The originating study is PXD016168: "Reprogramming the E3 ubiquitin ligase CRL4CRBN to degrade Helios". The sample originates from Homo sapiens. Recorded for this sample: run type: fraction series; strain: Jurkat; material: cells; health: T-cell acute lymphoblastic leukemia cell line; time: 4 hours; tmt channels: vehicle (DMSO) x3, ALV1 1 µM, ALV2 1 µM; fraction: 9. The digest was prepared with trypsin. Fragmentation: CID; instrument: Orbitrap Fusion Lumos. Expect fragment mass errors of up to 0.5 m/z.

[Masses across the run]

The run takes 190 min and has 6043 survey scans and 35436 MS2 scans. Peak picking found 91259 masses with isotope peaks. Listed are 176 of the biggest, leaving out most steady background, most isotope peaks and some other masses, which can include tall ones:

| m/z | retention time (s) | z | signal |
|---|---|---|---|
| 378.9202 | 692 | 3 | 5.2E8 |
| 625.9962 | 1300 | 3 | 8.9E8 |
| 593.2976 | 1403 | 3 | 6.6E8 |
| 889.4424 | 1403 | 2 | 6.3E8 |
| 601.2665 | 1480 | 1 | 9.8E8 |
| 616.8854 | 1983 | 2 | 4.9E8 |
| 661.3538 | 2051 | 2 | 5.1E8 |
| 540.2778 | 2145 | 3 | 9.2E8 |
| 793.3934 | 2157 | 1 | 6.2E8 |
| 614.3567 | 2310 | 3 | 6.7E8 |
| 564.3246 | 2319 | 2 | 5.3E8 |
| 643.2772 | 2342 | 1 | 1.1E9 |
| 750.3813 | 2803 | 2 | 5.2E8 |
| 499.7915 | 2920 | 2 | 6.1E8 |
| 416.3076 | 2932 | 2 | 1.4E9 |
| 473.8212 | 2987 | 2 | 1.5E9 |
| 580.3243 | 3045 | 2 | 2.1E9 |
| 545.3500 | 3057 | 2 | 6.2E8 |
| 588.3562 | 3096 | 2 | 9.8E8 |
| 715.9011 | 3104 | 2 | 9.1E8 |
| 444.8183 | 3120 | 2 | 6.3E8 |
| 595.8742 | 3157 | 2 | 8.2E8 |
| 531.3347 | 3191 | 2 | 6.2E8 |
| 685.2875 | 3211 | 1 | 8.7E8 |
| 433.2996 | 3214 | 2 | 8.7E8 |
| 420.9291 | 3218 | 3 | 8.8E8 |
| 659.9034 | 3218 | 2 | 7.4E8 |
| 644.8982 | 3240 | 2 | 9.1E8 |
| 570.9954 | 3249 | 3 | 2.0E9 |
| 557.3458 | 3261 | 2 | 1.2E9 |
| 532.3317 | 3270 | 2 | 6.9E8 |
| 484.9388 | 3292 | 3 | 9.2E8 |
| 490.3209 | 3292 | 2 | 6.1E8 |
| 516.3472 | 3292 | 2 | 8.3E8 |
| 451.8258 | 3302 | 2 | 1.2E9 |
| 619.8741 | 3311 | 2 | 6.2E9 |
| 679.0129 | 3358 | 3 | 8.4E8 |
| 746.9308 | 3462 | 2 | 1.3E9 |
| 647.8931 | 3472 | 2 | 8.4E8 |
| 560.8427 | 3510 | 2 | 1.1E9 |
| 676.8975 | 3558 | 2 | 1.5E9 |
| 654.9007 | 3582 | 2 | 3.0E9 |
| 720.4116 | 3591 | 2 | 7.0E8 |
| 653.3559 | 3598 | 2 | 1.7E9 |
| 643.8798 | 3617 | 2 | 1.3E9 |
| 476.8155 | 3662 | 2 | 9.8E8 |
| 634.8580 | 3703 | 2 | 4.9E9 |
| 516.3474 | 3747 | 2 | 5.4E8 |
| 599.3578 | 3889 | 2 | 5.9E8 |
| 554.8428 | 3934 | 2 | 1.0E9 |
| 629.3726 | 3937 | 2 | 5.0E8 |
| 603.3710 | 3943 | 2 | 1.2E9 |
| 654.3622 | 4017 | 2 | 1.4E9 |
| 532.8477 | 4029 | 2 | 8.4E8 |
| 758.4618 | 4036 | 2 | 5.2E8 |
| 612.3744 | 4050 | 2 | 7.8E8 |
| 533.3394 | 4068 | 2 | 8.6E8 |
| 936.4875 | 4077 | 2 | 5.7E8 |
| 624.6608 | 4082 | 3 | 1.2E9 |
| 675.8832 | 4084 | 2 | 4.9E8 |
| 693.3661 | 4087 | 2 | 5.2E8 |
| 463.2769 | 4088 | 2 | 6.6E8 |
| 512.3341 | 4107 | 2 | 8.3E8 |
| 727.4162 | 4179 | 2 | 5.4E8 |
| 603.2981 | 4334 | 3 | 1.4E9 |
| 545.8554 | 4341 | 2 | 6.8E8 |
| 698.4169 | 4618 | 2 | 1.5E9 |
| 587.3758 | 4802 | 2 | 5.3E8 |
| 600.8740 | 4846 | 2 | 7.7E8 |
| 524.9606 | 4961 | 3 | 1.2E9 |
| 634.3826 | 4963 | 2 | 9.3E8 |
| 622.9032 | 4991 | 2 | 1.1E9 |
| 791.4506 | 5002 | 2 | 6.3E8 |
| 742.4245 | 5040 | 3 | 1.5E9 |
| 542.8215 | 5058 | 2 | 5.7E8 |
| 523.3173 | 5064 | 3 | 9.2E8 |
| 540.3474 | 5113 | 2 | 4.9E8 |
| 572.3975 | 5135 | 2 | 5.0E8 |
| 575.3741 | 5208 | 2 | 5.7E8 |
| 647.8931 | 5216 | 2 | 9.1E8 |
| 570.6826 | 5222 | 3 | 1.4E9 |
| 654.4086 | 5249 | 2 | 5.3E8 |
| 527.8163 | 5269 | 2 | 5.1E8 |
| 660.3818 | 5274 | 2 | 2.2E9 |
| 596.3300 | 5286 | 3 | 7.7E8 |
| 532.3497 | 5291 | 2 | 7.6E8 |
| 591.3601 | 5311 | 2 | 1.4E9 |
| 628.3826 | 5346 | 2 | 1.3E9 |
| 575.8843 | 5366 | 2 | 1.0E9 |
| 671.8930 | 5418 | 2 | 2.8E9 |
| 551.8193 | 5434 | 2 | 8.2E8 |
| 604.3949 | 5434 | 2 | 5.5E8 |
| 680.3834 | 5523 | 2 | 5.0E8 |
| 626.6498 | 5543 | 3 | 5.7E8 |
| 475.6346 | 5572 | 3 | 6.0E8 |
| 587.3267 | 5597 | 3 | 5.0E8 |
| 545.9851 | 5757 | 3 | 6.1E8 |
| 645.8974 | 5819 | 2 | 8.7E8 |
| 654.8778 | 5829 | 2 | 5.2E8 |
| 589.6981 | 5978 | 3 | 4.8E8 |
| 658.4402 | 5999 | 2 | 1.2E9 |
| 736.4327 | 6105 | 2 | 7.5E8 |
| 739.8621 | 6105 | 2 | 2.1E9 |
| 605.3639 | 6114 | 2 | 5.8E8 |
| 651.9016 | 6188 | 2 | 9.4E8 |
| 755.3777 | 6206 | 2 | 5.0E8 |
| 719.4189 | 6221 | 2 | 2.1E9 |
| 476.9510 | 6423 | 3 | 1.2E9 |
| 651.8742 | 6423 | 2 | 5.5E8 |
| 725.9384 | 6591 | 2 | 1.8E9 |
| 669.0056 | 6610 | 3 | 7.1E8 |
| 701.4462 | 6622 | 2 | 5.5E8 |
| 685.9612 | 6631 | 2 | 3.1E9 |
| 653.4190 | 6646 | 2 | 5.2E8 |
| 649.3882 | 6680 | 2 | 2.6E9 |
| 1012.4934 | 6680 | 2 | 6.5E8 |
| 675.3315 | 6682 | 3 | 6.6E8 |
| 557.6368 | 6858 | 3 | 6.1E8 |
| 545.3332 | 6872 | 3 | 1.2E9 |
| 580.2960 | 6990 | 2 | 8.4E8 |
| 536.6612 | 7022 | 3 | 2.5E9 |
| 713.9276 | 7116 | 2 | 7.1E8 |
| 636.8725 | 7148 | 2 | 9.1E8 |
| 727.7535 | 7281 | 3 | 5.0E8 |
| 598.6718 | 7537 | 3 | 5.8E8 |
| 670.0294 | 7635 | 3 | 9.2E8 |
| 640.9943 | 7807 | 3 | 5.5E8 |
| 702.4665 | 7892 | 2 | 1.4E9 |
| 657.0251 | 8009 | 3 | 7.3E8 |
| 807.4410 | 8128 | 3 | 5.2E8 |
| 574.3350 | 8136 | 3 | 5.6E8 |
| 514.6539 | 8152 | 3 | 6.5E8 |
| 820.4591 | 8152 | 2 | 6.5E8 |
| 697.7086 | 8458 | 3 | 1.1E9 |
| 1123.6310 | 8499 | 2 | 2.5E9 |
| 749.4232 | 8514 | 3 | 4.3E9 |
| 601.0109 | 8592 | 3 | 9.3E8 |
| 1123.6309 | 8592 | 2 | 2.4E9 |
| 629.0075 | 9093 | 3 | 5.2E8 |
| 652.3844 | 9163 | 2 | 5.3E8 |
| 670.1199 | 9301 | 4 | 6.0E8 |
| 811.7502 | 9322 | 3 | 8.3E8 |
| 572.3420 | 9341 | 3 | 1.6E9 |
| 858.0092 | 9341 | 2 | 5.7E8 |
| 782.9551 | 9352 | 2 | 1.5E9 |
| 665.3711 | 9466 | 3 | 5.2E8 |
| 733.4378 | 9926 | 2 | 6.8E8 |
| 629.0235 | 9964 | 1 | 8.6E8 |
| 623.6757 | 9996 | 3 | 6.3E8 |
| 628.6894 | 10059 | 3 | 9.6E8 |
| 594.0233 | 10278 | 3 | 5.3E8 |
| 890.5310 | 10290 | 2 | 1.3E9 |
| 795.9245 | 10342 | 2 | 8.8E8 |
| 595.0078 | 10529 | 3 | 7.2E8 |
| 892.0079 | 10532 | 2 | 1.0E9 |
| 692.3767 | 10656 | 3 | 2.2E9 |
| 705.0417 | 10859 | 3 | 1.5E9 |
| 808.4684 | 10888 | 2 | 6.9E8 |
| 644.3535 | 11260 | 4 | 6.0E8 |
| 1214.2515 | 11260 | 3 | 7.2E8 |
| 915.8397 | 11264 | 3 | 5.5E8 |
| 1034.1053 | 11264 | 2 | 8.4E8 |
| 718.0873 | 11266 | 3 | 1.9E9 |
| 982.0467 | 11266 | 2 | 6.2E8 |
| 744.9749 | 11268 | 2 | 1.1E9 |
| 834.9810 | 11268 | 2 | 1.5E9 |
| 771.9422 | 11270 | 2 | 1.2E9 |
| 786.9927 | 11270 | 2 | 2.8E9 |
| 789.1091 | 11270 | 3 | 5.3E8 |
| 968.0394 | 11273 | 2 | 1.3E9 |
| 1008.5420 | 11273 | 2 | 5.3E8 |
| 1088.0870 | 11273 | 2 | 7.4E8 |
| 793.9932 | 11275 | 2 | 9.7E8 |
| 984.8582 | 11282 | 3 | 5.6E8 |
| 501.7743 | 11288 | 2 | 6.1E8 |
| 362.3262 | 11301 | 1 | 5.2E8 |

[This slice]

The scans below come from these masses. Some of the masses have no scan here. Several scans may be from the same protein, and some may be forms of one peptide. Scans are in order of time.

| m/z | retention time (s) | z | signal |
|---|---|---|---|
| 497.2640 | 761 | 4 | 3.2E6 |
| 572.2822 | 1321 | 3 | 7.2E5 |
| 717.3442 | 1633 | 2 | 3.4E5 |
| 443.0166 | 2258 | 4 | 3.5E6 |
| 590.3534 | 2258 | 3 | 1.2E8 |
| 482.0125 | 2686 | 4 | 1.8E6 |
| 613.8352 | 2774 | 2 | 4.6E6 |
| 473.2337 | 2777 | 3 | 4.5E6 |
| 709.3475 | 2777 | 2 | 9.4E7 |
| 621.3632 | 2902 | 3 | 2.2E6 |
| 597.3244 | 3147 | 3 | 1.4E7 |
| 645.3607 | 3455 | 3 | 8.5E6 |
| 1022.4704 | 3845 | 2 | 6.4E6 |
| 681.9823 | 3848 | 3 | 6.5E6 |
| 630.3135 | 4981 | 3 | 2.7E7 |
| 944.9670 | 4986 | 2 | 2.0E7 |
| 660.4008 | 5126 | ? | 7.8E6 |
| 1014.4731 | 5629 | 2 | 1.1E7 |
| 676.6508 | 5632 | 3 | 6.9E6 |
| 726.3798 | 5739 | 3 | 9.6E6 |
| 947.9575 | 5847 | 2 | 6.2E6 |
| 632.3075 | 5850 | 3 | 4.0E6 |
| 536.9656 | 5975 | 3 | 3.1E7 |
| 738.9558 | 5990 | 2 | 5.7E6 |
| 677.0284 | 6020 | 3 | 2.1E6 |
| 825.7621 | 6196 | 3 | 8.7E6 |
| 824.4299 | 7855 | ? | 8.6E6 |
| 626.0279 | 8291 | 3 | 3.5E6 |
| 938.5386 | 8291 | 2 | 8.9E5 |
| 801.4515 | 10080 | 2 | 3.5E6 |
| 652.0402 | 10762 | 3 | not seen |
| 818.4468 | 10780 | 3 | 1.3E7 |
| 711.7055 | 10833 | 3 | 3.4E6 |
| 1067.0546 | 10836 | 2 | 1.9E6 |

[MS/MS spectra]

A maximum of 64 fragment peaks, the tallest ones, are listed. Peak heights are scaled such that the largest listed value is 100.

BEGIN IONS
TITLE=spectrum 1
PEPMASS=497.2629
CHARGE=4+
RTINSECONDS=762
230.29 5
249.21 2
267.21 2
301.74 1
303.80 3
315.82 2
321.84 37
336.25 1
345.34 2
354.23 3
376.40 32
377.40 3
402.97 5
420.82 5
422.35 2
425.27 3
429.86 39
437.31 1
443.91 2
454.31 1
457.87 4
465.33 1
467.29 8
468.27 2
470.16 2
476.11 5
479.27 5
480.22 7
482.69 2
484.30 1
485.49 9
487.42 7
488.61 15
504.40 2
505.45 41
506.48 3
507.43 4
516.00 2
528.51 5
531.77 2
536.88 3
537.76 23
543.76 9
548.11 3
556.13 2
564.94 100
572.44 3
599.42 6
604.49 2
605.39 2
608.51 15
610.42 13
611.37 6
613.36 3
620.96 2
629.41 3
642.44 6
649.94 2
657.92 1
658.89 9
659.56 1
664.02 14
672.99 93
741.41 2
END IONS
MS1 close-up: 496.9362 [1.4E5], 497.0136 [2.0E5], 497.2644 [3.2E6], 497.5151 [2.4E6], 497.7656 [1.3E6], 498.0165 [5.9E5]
Interpreted peaks:
376.40  y1
505.45  y2
642.44  y3
321.84  y3^2+
429.86  y5^2+
536.88  y7^2+
572.44  y8^2+
629.41  y9^2+
457.87  b6^2+
507.43  b7^2+
564.94  b8^2+
608.51  b9^2+
672.99  b10^2+
741.41  b11^2+
537.76  b12^3+
613.36  b3-NH3
664.02  b10-H2O^2+
377.40  y1 M+1
506.48  y2 M+1
Hits:
1. [TMT6plex]-DREVNAVDSEHEK[TMT6plex] (confidence 0.99)

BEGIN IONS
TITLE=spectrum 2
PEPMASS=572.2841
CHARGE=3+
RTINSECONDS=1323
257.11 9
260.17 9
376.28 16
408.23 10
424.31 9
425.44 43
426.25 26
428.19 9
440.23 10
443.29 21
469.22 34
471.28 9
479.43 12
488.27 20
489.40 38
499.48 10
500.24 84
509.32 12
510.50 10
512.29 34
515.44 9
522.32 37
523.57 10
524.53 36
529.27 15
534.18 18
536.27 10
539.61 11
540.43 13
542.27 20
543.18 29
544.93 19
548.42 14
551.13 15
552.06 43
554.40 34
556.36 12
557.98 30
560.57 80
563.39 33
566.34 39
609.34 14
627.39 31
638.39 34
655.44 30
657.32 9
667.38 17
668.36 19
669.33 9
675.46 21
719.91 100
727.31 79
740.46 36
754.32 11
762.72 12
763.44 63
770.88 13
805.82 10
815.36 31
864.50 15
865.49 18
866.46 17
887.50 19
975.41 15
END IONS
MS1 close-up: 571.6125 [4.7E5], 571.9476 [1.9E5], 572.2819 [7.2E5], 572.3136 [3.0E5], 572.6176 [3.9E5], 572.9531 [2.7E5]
Interpreted peaks:
542.27  y4
657.32  y5
815.36  y7
408.23  y7^2+
975.41  y8
488.27  y8^2+
544.93  y9^2+
443.29  b2
540.43  b3
627.39  b4
740.46  b5
770.88  b12^2+
522.32  b3-H2O
609.34  b4-H2O
512.29  a3
479.43  b7^2+ or y8-H2O^2+
566.34  p-H2O^3+
Hits:
1. [TMT6plex]-NVPSLC[Carbamidomethyl]GTDHTER (confidence 0.99)

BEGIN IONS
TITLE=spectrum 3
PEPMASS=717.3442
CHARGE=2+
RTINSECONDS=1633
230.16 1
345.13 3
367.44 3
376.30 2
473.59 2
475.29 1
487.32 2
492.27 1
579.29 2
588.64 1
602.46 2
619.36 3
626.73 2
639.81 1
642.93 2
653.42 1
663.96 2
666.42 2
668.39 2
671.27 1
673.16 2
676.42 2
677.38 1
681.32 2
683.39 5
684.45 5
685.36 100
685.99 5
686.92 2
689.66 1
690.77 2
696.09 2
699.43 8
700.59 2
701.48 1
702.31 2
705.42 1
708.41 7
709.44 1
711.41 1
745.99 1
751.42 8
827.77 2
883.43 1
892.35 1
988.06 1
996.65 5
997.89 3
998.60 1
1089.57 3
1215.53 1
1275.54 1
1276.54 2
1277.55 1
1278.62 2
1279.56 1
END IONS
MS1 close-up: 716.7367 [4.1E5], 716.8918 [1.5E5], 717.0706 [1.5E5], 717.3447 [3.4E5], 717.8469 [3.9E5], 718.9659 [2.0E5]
Interpreted peaks:
376.30  y1
683.39  y3
1089.57  y7
345.13  b1
751.42  b5
619.36  b4-NH3
708.41  p-H2O^2+
Hits:
1. [TMT6plex]-DFSGDM[Oxidation]C[Carbamidomethyl]K[TMT6plex] (confidence 0.90)

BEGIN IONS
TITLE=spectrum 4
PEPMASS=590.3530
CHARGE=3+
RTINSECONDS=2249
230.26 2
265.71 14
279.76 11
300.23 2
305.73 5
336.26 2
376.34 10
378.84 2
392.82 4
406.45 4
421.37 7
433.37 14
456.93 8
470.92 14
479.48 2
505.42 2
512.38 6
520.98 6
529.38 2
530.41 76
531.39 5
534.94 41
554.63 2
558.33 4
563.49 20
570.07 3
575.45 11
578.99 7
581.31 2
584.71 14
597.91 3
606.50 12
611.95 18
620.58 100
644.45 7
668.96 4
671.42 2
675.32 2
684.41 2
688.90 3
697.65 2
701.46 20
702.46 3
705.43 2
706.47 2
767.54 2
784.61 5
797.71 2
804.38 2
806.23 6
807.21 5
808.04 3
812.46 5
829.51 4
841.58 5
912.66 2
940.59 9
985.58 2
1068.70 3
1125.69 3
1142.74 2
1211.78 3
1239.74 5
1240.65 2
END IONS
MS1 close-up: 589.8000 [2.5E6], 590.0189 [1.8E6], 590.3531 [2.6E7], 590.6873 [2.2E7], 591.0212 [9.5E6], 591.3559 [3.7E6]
Interpreted peaks:
376.34  y1
433.37  y2
530.41  y3
265.71  y3^2+
644.45  y4
701.46  y5
829.51  y6
985.58  y8
1211.78  y10
606.50  y10^2+
558.33  b3
279.76  b3^2+
671.42  b4
784.61  b5
392.82  b5^2+
841.58  b6
421.37  b6^2+
940.59  b7
470.92  b7^2+
1068.70  b8
534.94  b8^2+
1125.69  b9
563.49  b9^2+
1239.74  b10
620.58  b10^2+
668.96  b11^2+
697.65  b12^2+
512.38  y3-H2O
812.46  y6-NH3
584.71  p-H2O^3+
531.39  y3 M+1
702.46  y5 M+1
1240.65  b10 M+1
Hits:
1. [TMT6plex]-RGDIIGVQGNPGK[TMT6plex] (confidence 0.99)

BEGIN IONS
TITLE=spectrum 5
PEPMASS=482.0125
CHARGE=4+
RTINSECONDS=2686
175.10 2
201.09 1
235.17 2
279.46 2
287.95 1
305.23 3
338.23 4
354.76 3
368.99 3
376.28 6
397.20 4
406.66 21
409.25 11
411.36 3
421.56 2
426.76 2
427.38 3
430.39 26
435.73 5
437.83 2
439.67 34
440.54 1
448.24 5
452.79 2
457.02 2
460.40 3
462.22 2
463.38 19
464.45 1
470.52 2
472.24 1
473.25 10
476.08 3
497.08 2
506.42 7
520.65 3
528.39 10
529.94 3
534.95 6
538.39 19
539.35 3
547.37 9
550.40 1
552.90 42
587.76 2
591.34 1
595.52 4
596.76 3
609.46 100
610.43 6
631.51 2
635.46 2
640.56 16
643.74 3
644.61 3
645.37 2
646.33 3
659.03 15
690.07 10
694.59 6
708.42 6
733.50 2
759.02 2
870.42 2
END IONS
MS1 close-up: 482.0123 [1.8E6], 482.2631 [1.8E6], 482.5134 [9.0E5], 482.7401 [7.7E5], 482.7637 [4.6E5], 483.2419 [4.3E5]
Interpreted peaks:
338.23  y2
409.25  y3
538.39  y4
305.23  y5^2+
708.42  y6
354.76  y6^2+
411.36  y7^2+
528.39  y9^2+
640.56  y11^2+
690.07  y12^2+
448.24  b2
547.37  b3
646.33  b4
733.50  b5
870.42  b6
552.90  b8^2+
406.66  b9^3+
659.03  b10^2+
439.67  b10^3+
694.59  b11^2+
463.38  b11^3+
759.02  b12^2+
609.46  b9^2+ or y5
539.35  y4 M+1
Hits:
1. [TMT6plex]-SMVVSHPHLVAEAYR (confidence 0.99)

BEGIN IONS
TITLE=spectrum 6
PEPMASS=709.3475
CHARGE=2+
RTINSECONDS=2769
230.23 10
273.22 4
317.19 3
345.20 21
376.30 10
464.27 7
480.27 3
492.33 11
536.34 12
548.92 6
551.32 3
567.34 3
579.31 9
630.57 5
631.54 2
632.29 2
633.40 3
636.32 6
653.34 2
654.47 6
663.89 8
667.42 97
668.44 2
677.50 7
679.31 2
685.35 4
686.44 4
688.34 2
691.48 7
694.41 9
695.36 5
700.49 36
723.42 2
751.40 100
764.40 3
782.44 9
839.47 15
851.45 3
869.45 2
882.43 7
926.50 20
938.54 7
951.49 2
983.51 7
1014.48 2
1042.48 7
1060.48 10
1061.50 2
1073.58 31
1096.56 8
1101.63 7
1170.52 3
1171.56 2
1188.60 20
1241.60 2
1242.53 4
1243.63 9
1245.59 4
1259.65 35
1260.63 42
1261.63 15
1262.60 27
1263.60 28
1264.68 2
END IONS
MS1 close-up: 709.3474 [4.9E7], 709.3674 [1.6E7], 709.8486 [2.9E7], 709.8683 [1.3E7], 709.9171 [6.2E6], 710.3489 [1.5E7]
Against scan 3, the neutral mass is about 15.99 Da lighter. The peaks in common include scan 3's b1, b5 and y1. Shifted by that mass: scan 3's y3 to 667.42, y7 to 1073.58.
Interpreted peaks:
376.30  y1
536.34  y2
667.42  y3
782.44  y4
839.47  y5
926.50  y6
1073.58  y7
345.20  b1
492.33  b2
579.31  b3
636.32  b4
751.40  b5
882.43  b6
1042.48  b7
764.40  y4-H2O
317.19  a1
551.32  a3
723.42  a5
1014.48  a7
700.49  p-H2O^2+
668.44  y3 M+1
Hits:
1. [TMT6plex]-DFSGDMC[Carbamidomethyl]K[TMT6plex] (confidence 0.99)

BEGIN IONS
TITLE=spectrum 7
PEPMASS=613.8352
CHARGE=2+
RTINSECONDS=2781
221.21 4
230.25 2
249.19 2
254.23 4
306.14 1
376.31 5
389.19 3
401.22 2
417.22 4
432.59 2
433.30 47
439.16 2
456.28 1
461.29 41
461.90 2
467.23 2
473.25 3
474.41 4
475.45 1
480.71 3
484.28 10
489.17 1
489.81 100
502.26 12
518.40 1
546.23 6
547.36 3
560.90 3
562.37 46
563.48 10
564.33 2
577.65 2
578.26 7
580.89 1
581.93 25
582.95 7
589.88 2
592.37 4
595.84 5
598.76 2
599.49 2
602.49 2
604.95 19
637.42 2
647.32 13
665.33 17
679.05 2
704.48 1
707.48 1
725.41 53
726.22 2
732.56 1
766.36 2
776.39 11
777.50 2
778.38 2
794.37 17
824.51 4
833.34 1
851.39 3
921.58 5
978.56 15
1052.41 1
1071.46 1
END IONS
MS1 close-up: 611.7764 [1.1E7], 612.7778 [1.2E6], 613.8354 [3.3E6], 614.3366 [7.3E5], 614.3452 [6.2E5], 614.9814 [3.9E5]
Interpreted peaks:
376.31  y1
433.30  y2
562.37  y3
725.41  y4
824.51  y5
921.58  y6
461.29  y6^2+
978.56  y7
489.81  y7^2+
249.19  b2
502.26  b5
665.33  b6
794.37  b7
851.39  b8
484.28  b5-H2O
647.32  b6-H2O
776.39  b7-H2O
221.21  a2
637.42  a6
604.95  p-H2O^2+
726.22  y4 M+1
777.50  b7-H2O M+1
Hits:
1. TFGPVYEGK[TMT6plex] (confidence 0.99)

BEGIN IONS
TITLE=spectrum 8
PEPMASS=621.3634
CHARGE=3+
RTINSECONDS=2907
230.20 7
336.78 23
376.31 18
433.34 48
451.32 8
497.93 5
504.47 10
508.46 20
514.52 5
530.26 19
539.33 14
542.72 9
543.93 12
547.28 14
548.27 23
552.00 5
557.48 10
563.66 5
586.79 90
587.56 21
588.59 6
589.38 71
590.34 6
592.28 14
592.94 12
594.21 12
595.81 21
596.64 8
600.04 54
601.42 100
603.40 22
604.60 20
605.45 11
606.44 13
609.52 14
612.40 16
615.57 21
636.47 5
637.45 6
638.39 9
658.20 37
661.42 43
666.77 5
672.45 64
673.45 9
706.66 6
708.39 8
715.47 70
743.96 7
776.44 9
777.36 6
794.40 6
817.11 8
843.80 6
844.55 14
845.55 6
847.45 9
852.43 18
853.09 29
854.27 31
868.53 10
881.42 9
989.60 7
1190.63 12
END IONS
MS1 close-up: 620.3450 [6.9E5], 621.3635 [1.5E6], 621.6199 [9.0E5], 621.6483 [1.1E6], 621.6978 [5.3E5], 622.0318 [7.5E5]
Interpreted peaks:
376.31  y1
433.34  y2
548.27  y3
661.42  y4
776.44  y5
847.45  y6
638.39  y9^2+
451.32  b3^2+
508.46  b4^2+
543.93  b5^2+
601.42  b6^2+
658.20  b7^2+
715.47  b8^2+
743.96  b9^2+
530.26  y3-H2O
615.57  p-H2O^3+
Hits:
1. [TMT6plex]-K[TMT6plex]WQNADLN[Deamidated]GK[TMT6plex] (confidence 0.95)

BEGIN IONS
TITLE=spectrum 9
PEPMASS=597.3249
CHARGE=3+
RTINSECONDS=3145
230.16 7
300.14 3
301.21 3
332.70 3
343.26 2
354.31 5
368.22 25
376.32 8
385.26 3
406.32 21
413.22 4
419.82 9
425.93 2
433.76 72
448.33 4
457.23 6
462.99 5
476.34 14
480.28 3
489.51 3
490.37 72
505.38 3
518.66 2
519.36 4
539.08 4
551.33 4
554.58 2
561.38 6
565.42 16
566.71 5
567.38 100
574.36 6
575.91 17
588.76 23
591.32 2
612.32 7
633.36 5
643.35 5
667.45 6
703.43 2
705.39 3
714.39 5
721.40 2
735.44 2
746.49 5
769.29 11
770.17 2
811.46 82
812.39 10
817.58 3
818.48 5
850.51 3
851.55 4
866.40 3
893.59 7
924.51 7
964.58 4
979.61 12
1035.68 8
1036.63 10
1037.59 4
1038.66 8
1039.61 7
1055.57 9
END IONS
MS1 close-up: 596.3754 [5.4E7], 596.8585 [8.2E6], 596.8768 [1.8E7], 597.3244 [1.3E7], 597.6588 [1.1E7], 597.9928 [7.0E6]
Interpreted peaks:
457.23  y5
643.35  y7
714.39  y8
811.46  y9
406.32  y9^2+
924.51  y10
1055.57  y11
612.32  y13^2+
567.38  b3
735.44  b5
368.22  b5^2+
433.76  b6^2+
979.61  b7
490.37  b7^2+
574.36  b9^2+
667.45  b11^2+
565.42  b9-H2O^2+
812.39  y9 M+1
Hits:
1. [TMT6plex]-SLHPAMLPAADGAGPR (confidence 0.99)

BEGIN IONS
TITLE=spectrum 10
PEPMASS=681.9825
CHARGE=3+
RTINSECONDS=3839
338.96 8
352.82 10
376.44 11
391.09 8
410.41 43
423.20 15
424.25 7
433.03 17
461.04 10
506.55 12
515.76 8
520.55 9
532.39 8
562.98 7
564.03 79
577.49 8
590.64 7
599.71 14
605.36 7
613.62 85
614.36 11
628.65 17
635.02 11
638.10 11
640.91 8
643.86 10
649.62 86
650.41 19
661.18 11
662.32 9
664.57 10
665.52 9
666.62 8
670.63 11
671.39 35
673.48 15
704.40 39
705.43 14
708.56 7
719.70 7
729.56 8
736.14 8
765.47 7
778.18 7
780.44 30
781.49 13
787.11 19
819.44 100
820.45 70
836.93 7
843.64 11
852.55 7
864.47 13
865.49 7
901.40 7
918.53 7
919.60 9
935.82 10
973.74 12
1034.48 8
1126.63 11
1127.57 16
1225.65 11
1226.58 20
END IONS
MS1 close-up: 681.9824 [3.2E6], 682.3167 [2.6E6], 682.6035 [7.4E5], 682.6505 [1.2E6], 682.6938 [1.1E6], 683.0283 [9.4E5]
Interpreted peaks:
391.09  y3
819.44  y7
410.41  y7^2+
918.53  y8
590.64  y10^2+
605.36  b4
704.40  b5
864.47  b6
1126.63  b8
564.03  b8^2+
1225.65  b9
613.62  b9^2+
935.82  b15^2+
901.40  y8-NH3
705.43  b5 M+1
865.49  b6 M+1
Hits:
1. [TMT6plex]-GNM[Oxidation]GVC[Carbamidomethyl]FDVPTTESER (confidence 0.90)

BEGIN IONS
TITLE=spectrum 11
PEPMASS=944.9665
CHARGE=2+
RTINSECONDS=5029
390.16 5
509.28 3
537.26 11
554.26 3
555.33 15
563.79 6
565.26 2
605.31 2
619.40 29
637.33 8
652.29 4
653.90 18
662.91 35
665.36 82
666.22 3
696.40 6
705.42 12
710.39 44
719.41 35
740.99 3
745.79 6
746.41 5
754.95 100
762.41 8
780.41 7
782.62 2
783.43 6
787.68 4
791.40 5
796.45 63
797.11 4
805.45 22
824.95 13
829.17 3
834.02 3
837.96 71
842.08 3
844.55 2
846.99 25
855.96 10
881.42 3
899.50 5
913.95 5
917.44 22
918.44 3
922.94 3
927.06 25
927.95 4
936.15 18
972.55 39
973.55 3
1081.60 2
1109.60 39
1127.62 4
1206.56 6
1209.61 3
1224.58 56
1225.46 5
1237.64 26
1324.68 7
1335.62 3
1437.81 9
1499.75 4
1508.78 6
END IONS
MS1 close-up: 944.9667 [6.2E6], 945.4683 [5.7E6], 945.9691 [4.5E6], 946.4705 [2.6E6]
Interpreted peaks:
565.26  y5
652.29  y6
780.41  y7
917.44  y8
1127.62  y10
1224.58  y11
1499.75  y13
390.16  b1
537.26  b2
665.36  b3
972.55  b6
1109.60  b7
1237.64  b8
619.40  b8^2+
1324.68  b9
662.91  b9^2+
1437.81  b10
719.41  b10^2+
1508.78  b11
754.95  b11^2+
805.45  b12^2+
855.96  b13^2+
899.50  y8-H2O
1206.56  y11-H2O
1335.62  y12-NH3
653.90  b9-H2O^2+
846.99  b13-H2O^2+
509.28  a2
637.33  a3
1081.60  a7
1209.61  a8
555.33  b7^2+ or y10-H2O^2+
936.15  p-H2O^2+
666.22  b3 M+1
918.44  y8 M+1
973.55  b6 M+1
1225.46  y11 M+1
Hits:
1. [TMT6plex]-C[Carbamidomethyl]FQPPIHQSLATTC[Carbamidomethyl] (confidence 0.99)

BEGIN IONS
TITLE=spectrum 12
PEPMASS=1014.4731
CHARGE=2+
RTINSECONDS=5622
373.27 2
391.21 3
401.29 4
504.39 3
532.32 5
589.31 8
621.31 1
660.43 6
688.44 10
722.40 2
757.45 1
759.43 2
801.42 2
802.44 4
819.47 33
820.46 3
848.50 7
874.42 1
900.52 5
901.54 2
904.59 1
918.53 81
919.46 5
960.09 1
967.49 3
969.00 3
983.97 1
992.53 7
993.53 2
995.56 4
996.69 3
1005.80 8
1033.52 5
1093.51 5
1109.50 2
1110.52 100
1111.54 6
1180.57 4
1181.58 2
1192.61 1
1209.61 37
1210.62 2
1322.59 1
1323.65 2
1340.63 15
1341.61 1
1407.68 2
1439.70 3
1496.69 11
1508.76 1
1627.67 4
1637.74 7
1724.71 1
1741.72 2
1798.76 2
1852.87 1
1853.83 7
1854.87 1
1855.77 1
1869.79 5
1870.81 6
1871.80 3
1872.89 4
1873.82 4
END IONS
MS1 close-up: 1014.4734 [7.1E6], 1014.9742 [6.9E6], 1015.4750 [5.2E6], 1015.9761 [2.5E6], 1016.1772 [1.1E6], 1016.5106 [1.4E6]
Compared with scan 10, the neutral mass is about 15.99 Da lighter. Recurring here: that scan's y3, y7 and y8. Shifted by that mass: that scan's b4 to 589.31, b5 to 688.44, b6 to 848.50, b8 to 1110.52, b9 to 1209.61.
Interpreted peaks:
391.21  y3
621.31  y5
722.40  y6
819.47  y7
918.53  y8
1033.52  y9
1180.57  y10
1340.63  y11
1439.70  y12
1496.69  y13
1627.67  y14
401.29  b2
532.32  b3
589.31  b4
688.44  b5
848.50  b6
995.56  b7
1110.52  b8
1209.61  b9
1407.68  b11
1508.76  b12
1637.74  b13
1853.83  b15
801.42  y7-H2O
802.44  y7-NH3
900.52  y8-H2O
1322.59  y11-H2O
1323.65  y11-NH3
1093.51  b8-NH3
1192.61  b9-NH3
504.39  a3
660.43  a5
967.49  a7
1005.80  p-H2O^2+
919.46  y8 M+1
1111.54  b8 M+1
1210.62  b9 M+1
1341.61  y11 M+1
1854.87  b15 M+1
Hits:
1. [TMT6plex]-GNMGVC[Carbamidomethyl]FDVPTTESER (confidence 0.99)

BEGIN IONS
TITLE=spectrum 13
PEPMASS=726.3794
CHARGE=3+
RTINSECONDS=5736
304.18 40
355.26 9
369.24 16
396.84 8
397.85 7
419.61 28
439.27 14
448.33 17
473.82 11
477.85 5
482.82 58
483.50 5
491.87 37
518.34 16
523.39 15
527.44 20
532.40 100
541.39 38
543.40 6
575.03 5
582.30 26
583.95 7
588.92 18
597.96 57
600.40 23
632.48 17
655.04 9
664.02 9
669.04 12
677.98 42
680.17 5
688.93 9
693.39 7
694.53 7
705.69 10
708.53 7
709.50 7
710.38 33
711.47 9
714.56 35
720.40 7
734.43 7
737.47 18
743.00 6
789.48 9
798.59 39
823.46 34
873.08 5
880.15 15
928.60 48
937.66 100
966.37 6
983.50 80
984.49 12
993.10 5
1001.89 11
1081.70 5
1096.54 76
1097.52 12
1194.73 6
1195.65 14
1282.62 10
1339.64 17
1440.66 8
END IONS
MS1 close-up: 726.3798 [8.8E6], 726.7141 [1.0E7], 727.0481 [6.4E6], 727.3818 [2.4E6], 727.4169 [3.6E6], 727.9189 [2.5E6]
Interpreted peaks:
304.18  y2
582.30  y4
710.38  y5
823.46  y6
983.50  y7
1096.54  y8
1195.65  y9
1282.62  y10
1339.64  y11
1440.66  y12
543.40  b3
600.40  b4
737.47  b5
369.24  b5^2+
448.33  b7^2+
491.87  b8^2+
1081.70  b9
541.39  b9^2+
1194.73  b10
597.96  b10^2+
677.98  b11^2+
734.43  b12^2+
798.59  b13^2+
880.15  b14^2+
937.66  b15^2+
1001.89  b16^2+
693.39  y5-NH3
966.37  y7-NH3
482.82  b8-H2O^2+
532.40  b9-H2O^2+
588.92  b10-H2O^2+
669.04  b11-H2O^2+
928.60  b15-H2O^2+
993.10  b16-H2O^2+
789.48  y13^2+ or b13-H2O^2+
711.47  y5 M+1
984.49  y7 M+1
1097.52  y8 M+1
Hits:
1. [TMT6plex]-VLTGHTGSVLC[Carbamidomethyl]LQYDER (confidence 0.99)

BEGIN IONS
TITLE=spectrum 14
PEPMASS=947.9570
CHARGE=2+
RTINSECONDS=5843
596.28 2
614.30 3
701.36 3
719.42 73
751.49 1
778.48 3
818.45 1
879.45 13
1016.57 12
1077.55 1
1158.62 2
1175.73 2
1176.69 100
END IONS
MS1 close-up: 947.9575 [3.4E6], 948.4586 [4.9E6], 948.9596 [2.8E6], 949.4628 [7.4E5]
Interpreted peaks:
719.42  y7
818.45  y8
1016.57  y10
751.49  b4
879.45  b5
1077.55  b7
1176.69  b8
701.36  y7-H2O
1158.62  b8-H2O
Hits:
1. [TMT6plex]-FC[Carbamidomethyl]VDQPTVPQTASES (confidence 0.90)

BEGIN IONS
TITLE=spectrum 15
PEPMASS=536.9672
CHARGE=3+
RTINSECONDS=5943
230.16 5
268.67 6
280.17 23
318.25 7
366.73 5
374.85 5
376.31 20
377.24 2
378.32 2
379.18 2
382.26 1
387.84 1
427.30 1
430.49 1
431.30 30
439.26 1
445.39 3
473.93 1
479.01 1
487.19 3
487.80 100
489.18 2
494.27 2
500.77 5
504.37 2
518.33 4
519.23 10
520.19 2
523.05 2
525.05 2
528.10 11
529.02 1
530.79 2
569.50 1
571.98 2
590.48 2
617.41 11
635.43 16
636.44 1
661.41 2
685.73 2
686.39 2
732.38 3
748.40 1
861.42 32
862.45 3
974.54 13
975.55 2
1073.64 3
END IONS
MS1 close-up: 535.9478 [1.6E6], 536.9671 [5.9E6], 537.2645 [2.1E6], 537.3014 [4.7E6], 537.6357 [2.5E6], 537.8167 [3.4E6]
Interpreted peaks:
376.31  y1
268.67  y2^2+
635.43  y3
318.25  y3^2+
374.85  y4^2+
661.41  b4
732.38  b5
366.73  b5^2+
861.42  b6
431.30  b6^2+
974.54  b7
487.80  b7^2+
1073.64  b8
518.33  y2-H2O
519.23  y2-NH3
617.41  y3-H2O or b9^2+
377.24  y1 M+1
520.19  y2-NH3 M+1
636.44  y3 M+1
862.45  b6 M+1
975.55  b7 M+1
Hits:
1. [TMT6plex]-SLC[Carbamidomethyl]AAELVC[Carbamidomethyl]K[TMT6plex] (confidence 0.99)

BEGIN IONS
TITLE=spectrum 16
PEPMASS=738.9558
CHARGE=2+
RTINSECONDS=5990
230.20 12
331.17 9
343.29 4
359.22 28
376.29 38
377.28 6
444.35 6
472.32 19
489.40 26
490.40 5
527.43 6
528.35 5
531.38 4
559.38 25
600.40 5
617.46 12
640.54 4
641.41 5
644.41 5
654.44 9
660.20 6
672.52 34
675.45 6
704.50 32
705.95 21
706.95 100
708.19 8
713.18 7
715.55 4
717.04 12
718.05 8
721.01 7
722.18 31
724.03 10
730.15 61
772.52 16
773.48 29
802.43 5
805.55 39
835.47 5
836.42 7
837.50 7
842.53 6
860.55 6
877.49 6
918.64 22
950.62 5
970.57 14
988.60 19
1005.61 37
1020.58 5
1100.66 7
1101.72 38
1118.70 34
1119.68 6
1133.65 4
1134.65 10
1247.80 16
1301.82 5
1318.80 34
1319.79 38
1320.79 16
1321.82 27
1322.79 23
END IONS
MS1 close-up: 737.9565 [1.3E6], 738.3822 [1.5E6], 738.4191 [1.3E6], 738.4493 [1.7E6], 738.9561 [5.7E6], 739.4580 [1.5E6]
Interpreted peaks:
376.29  y1
489.40  y2
617.46  y3
704.50  y4
805.55  y5
918.64  y6
1005.61  y7
1118.70  y8
359.22  b1
472.32  b2
559.38  b3
672.52  b4
773.48  b5
860.55  b6
988.60  b7
1101.72  b8
600.40  y3-NH3
1100.66  y8-H2O
654.44  b4-H2O
842.53  b6-H2O
970.57  b7-H2O
331.17  a1
444.35  a2
531.38  a3
644.41  a4
730.15  p-H2O^2+
377.28  y1 M+1
490.40  y2 M+1
1119.68  y8 M+1
Hits:
1. [TMT6plex]-ELSLTSQLK[TMT6plex] (confidence 0.99)

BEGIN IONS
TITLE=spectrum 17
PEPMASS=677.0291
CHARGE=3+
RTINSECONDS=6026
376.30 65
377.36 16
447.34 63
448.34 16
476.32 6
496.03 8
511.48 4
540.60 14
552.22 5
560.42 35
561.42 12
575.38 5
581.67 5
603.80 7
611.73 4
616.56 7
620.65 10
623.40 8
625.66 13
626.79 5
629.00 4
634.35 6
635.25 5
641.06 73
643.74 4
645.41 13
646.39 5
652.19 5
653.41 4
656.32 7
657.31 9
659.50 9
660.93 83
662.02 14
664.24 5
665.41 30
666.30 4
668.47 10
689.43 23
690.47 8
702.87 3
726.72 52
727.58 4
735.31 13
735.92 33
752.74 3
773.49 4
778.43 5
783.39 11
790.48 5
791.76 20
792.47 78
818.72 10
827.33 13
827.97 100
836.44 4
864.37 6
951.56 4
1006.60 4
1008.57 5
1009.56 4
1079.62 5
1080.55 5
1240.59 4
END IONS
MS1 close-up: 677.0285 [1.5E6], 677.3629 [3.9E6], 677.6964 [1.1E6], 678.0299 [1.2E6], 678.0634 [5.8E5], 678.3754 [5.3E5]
Interpreted peaks:
376.30  y1
447.34  y2
560.42  y3
689.43  y4
790.48  y5
511.48  y7^2+
641.06  y10^2+
476.32  b2
634.35  b4
836.44  b6
1008.57  b8
1079.62  b9
540.60  b9^2+
620.65  b10^2+
735.31  b12^2+
791.76  b13^2+
827.33  b14^2+
773.49  y5-NH3
726.72  b12-H2O^2+
377.36  y1 M+1
561.42  y3 M+1
690.47  y4 M+1
1009.56  b8 M+1
Hits:
1. [TMT6plex]-VFSAN[Deamidated]STAAC[Carbamidomethyl]TELAK[TMT6plex] (confidence 0.95)

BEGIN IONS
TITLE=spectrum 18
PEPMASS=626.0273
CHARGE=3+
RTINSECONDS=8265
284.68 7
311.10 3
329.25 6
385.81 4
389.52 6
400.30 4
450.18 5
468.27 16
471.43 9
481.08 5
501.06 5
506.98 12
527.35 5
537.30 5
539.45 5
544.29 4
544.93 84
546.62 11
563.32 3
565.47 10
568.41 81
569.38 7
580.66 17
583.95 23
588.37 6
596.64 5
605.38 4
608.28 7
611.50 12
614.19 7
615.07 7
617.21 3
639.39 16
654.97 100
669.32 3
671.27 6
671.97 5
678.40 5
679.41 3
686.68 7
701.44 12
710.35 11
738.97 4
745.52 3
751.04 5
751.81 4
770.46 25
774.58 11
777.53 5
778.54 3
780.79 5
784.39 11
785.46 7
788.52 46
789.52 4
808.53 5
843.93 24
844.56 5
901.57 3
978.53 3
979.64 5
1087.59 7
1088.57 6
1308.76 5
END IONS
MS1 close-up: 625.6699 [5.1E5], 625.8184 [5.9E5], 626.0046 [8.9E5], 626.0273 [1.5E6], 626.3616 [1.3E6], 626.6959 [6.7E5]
Interpreted peaks:
329.25  y3
400.30  y4
471.43  y5
568.41  y6
284.68  y6^2+
639.39  y7
710.35  y8
544.93  y12^2+
701.44  b4
788.52  b5
527.35  b8^2+
583.95  b9^2+
1308.76  b11
654.97  b11^2+
738.97  b13^2+
774.58  b14^2+
770.46  b5-H2O
569.38  y6 M+1
789.52  b5 M+1
Hits:
1. [TMT6plex]-MVQLSPPALAAPAAPGR (confidence 0.99)

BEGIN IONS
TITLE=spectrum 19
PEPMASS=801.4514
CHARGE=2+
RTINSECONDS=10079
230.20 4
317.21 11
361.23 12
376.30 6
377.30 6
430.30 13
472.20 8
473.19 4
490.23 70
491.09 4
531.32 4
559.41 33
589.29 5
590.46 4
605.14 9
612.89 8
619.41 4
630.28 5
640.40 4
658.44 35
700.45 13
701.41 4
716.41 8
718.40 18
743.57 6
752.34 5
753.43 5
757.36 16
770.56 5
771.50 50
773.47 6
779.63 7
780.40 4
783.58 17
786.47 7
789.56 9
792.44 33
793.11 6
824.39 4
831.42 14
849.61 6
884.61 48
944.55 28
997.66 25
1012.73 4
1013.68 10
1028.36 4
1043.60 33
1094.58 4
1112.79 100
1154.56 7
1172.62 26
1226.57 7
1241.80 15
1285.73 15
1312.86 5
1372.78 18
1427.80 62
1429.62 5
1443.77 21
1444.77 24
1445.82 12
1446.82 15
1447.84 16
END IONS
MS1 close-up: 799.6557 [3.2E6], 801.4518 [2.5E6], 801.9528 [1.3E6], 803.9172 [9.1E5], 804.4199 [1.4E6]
Interpreted peaks:
361.23  y3
490.23  y4
605.14  y5
718.40  y6
831.42  y7
944.55  y8
1043.60  y9
1172.62  y10
1285.73  y11
317.21  b1
430.30  b2
559.41  b3
658.44  b4
771.50  b5
884.61  b6
997.66  b7
1112.79  b8
1241.80  b9
1312.86  b10
1427.80  b11
472.20  y4-H2O
700.45  y6-H2O
1154.56  y10-H2O
640.40  b4-H2O
753.43  b5-H2O
1094.58  b8-H2O
531.32  a3
743.57  a5
792.44  p-H2O^2+
491.09  y4 M+1
Hits:
1. [TMT6plex]-SIEVLILDEADR (confidence 0.99)

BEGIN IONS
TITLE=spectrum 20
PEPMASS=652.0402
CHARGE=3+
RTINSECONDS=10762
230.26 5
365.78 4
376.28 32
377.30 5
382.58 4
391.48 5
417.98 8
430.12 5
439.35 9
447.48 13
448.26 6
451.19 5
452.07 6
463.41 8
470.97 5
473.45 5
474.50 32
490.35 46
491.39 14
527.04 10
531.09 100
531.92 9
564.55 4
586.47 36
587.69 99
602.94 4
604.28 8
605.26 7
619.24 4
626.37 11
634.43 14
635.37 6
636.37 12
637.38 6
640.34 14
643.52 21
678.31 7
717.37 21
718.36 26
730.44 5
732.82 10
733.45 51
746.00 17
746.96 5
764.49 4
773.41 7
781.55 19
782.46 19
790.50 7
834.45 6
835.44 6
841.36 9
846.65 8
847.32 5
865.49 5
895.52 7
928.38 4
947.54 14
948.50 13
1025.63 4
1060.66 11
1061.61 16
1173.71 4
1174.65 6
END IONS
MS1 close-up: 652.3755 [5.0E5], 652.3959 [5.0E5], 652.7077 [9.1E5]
Interpreted peaks: no assignments
Hits: none found

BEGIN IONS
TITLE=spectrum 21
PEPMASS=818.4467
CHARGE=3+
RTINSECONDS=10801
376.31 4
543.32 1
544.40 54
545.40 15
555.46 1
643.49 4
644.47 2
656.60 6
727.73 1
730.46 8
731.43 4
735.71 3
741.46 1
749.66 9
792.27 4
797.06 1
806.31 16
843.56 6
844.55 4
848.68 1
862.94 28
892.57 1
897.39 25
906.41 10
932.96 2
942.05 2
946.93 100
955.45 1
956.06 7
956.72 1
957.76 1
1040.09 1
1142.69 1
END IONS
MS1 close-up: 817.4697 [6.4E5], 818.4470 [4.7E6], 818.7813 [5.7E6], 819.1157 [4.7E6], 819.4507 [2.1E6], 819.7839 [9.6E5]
Interpreted peaks:
376.31  y1
544.40  y3
643.49  y4
730.46  y5
843.56  y6
656.60  b9^2+
749.66  b10^2+
806.31  b11^2+
906.41  b13^2+
897.39  b13-H2O^2+ or b13-NH3^2+
946.93  b14-H2O^2+ or b14-NH3^2+
545.40  y3 M+1
731.43  y5 M+1
844.55  y6 M+1
Hits:
1. [TMT6plex]-LQAEWHDSDWILSVPAK[TMT6plex] (confidence 0.99)

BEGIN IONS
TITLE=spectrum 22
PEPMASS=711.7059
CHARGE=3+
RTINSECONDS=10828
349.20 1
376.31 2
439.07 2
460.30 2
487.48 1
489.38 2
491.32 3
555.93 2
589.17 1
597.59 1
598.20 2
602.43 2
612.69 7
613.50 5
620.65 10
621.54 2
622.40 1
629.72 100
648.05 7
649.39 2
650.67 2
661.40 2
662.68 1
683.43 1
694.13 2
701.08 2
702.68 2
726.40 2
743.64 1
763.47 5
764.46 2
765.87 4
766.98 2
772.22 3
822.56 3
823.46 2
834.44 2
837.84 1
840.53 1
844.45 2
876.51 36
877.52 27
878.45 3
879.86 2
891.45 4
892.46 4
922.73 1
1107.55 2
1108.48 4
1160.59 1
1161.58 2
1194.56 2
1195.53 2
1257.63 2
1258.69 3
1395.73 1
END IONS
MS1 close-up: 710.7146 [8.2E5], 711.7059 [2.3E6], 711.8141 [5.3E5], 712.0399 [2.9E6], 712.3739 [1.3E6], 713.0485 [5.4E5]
Interpreted peaks:
834.44  y7
891.45  y8
1160.59  y11
1257.63  y12
629.72  y12^2+
763.47  b5
876.51  b6
772.22  b13^2+
620.65  y12-H2O^2+ or y12-NH3^2+
764.46  b5 M+1
Hits:
1. [TMT6plex]-ALEYGLPPTAGWGMGIDR (confidence 0.90)

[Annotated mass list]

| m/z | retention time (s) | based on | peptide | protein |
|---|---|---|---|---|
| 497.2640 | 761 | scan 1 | [TMT6plex]-DREVNAVDSEHEK[TMT6plex] | IDE |
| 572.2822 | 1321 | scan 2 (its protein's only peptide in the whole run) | [TMT6plex]-NVPSLC[Carbamidomethyl]GTDHTER | PRKCB (rests on one peptide) |
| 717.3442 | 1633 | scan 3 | [TMT6plex]-DFSGDM[Oxidation]C[Carbamidomethyl]K[TMT6plex] | UBTF |
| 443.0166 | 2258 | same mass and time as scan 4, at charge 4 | [TMT6plex]-RGDIIGVQGNPGK[TMT6plex] | KARS1 |
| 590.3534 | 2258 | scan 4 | [TMT6plex]-RGDIIGVQGNPGK[TMT6plex] | KARS1 |
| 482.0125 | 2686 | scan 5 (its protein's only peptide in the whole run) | [TMT6plex]-SMVVSHPHLVAEAYR | SPOP (rests on one peptide) |
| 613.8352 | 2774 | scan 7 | TFGPVYEGK[TMT6plex] | DDX50 |
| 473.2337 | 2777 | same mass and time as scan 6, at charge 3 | [TMT6plex]-DFSGDMC[Carbamidomethyl]K[TMT6plex] | UBTF |
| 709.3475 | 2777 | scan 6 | [TMT6plex]-DFSGDMC[Carbamidomethyl]K[TMT6plex] | UBTF |
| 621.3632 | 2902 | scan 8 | [TMT6plex]-K[TMT6plex]WQNADLN[Deamidated]GK[TMT6plex] | IDE |
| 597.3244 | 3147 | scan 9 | [TMT6plex]-SLHPAMLPAADGAGPR | TAL1 |
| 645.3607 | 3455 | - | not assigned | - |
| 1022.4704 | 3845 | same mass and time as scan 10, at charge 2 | [TMT6plex]-GNM[Oxidation]GVC[Carbamidomethyl]FDVPTTESER | DDX50 |
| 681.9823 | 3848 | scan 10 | [TMT6plex]-GNM[Oxidation]GVC[Carbamidomethyl]FDVPTTESER | DDX50 |
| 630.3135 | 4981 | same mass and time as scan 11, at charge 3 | [TMT6plex]-C[Carbamidomethyl]FQPPIHQSLATTC[Carbamidomethyl] | CYFIP2 |
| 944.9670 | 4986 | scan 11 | [TMT6plex]-C[Carbamidomethyl]FQPPIHQSLATTC[Carbamidomethyl] | CYFIP2 |
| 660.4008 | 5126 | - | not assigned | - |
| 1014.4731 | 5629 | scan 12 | [TMT6plex]-GNMGVC[Carbamidomethyl]FDVPTTESER | DDX50 |
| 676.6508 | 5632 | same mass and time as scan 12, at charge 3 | [TMT6plex]-GNMGVC[Carbamidomethyl]FDVPTTESER | DDX50 |
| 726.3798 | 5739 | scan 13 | [TMT6plex]-VLTGHTGSVLC[Carbamidomethyl]LQYDER | FBXW11 |
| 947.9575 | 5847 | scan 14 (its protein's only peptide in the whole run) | [TMT6plex]-FC[Carbamidomethyl]VDQPTVPQTASES | BCL7B (rests on one peptide) |
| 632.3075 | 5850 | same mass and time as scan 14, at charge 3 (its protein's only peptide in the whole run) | [TMT6plex]-FC[Carbamidomethyl]VDQPTVPQTASES | BCL7B (rests on one peptide) |
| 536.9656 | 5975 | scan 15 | [TMT6plex]-SLC[Carbamidomethyl]AAELVC[Carbamidomethyl]K[TMT6plex] | FBXW11 (or a close relative) |
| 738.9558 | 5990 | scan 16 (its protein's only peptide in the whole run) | [TMT6plex]-ELSLTSQLK[TMT6plex] | STN1 (rests on one peptide) |
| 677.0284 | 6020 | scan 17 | [TMT6plex]-VFSAN[Deamidated]STAAC[Carbamidomethyl]TELAK[TMT6plex] | PRPSAP1 |
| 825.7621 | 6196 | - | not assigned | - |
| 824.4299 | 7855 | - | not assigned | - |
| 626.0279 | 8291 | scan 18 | [TMT6plex]-MVQLSPPALAAPAAPGR | TAL1 |
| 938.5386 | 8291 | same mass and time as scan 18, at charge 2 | [TMT6plex]-MVQLSPPALAAPAAPGR | TAL1 |
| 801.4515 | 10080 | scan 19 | [TMT6plex]-SIEVLILDEADR | DDX27 |
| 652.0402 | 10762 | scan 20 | not assigned | - |
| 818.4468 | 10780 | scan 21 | [TMT6plex]-LQAEWHDSDWILSVPAK[TMT6plex] | DDX50 |
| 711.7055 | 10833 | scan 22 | [TMT6plex]-ALEYGLPPTAGWGMGIDR | KARS1 |
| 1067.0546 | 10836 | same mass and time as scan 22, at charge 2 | [TMT6plex]-ALEYGLPPTAGWGMGIDR | KARS1 |

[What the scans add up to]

- Scans 1 and 8: 2 peptides of Insulin-degrading enzyme (IDE, P14735). These scans cover residues 180-192 and 512-521 of its 1019 residues.
- Scans 4 and 22: 2 peptides of Lysine--tRNA ligase (KARS1, Q15046). These scans cover residues 178-190 and 536-553 of its 597 residues.
- Scans 7, 10, 12 and 21: 3 peptides of ATP-dependent RNA helicase DDX50 (DDX50, Q9BQ39). These scans cover residues 167-175 and 628-660 of its 737 residues.
- Scans 9 and 18: 2 peptides of T-cell acute lymphocytic leukemia protein 1 (TAL1, P17542). These scans cover residues 118-134 and 316-331 of its 331 residues.
- Scans 13 and 15: 2 peptides of F-box/WD repeat-containing protein 11 (FBXW11, Q9UKB1). These scans cover residues 143-152 and 275-291 of its 542 residues. 1 of the peptides could also come from a close relative.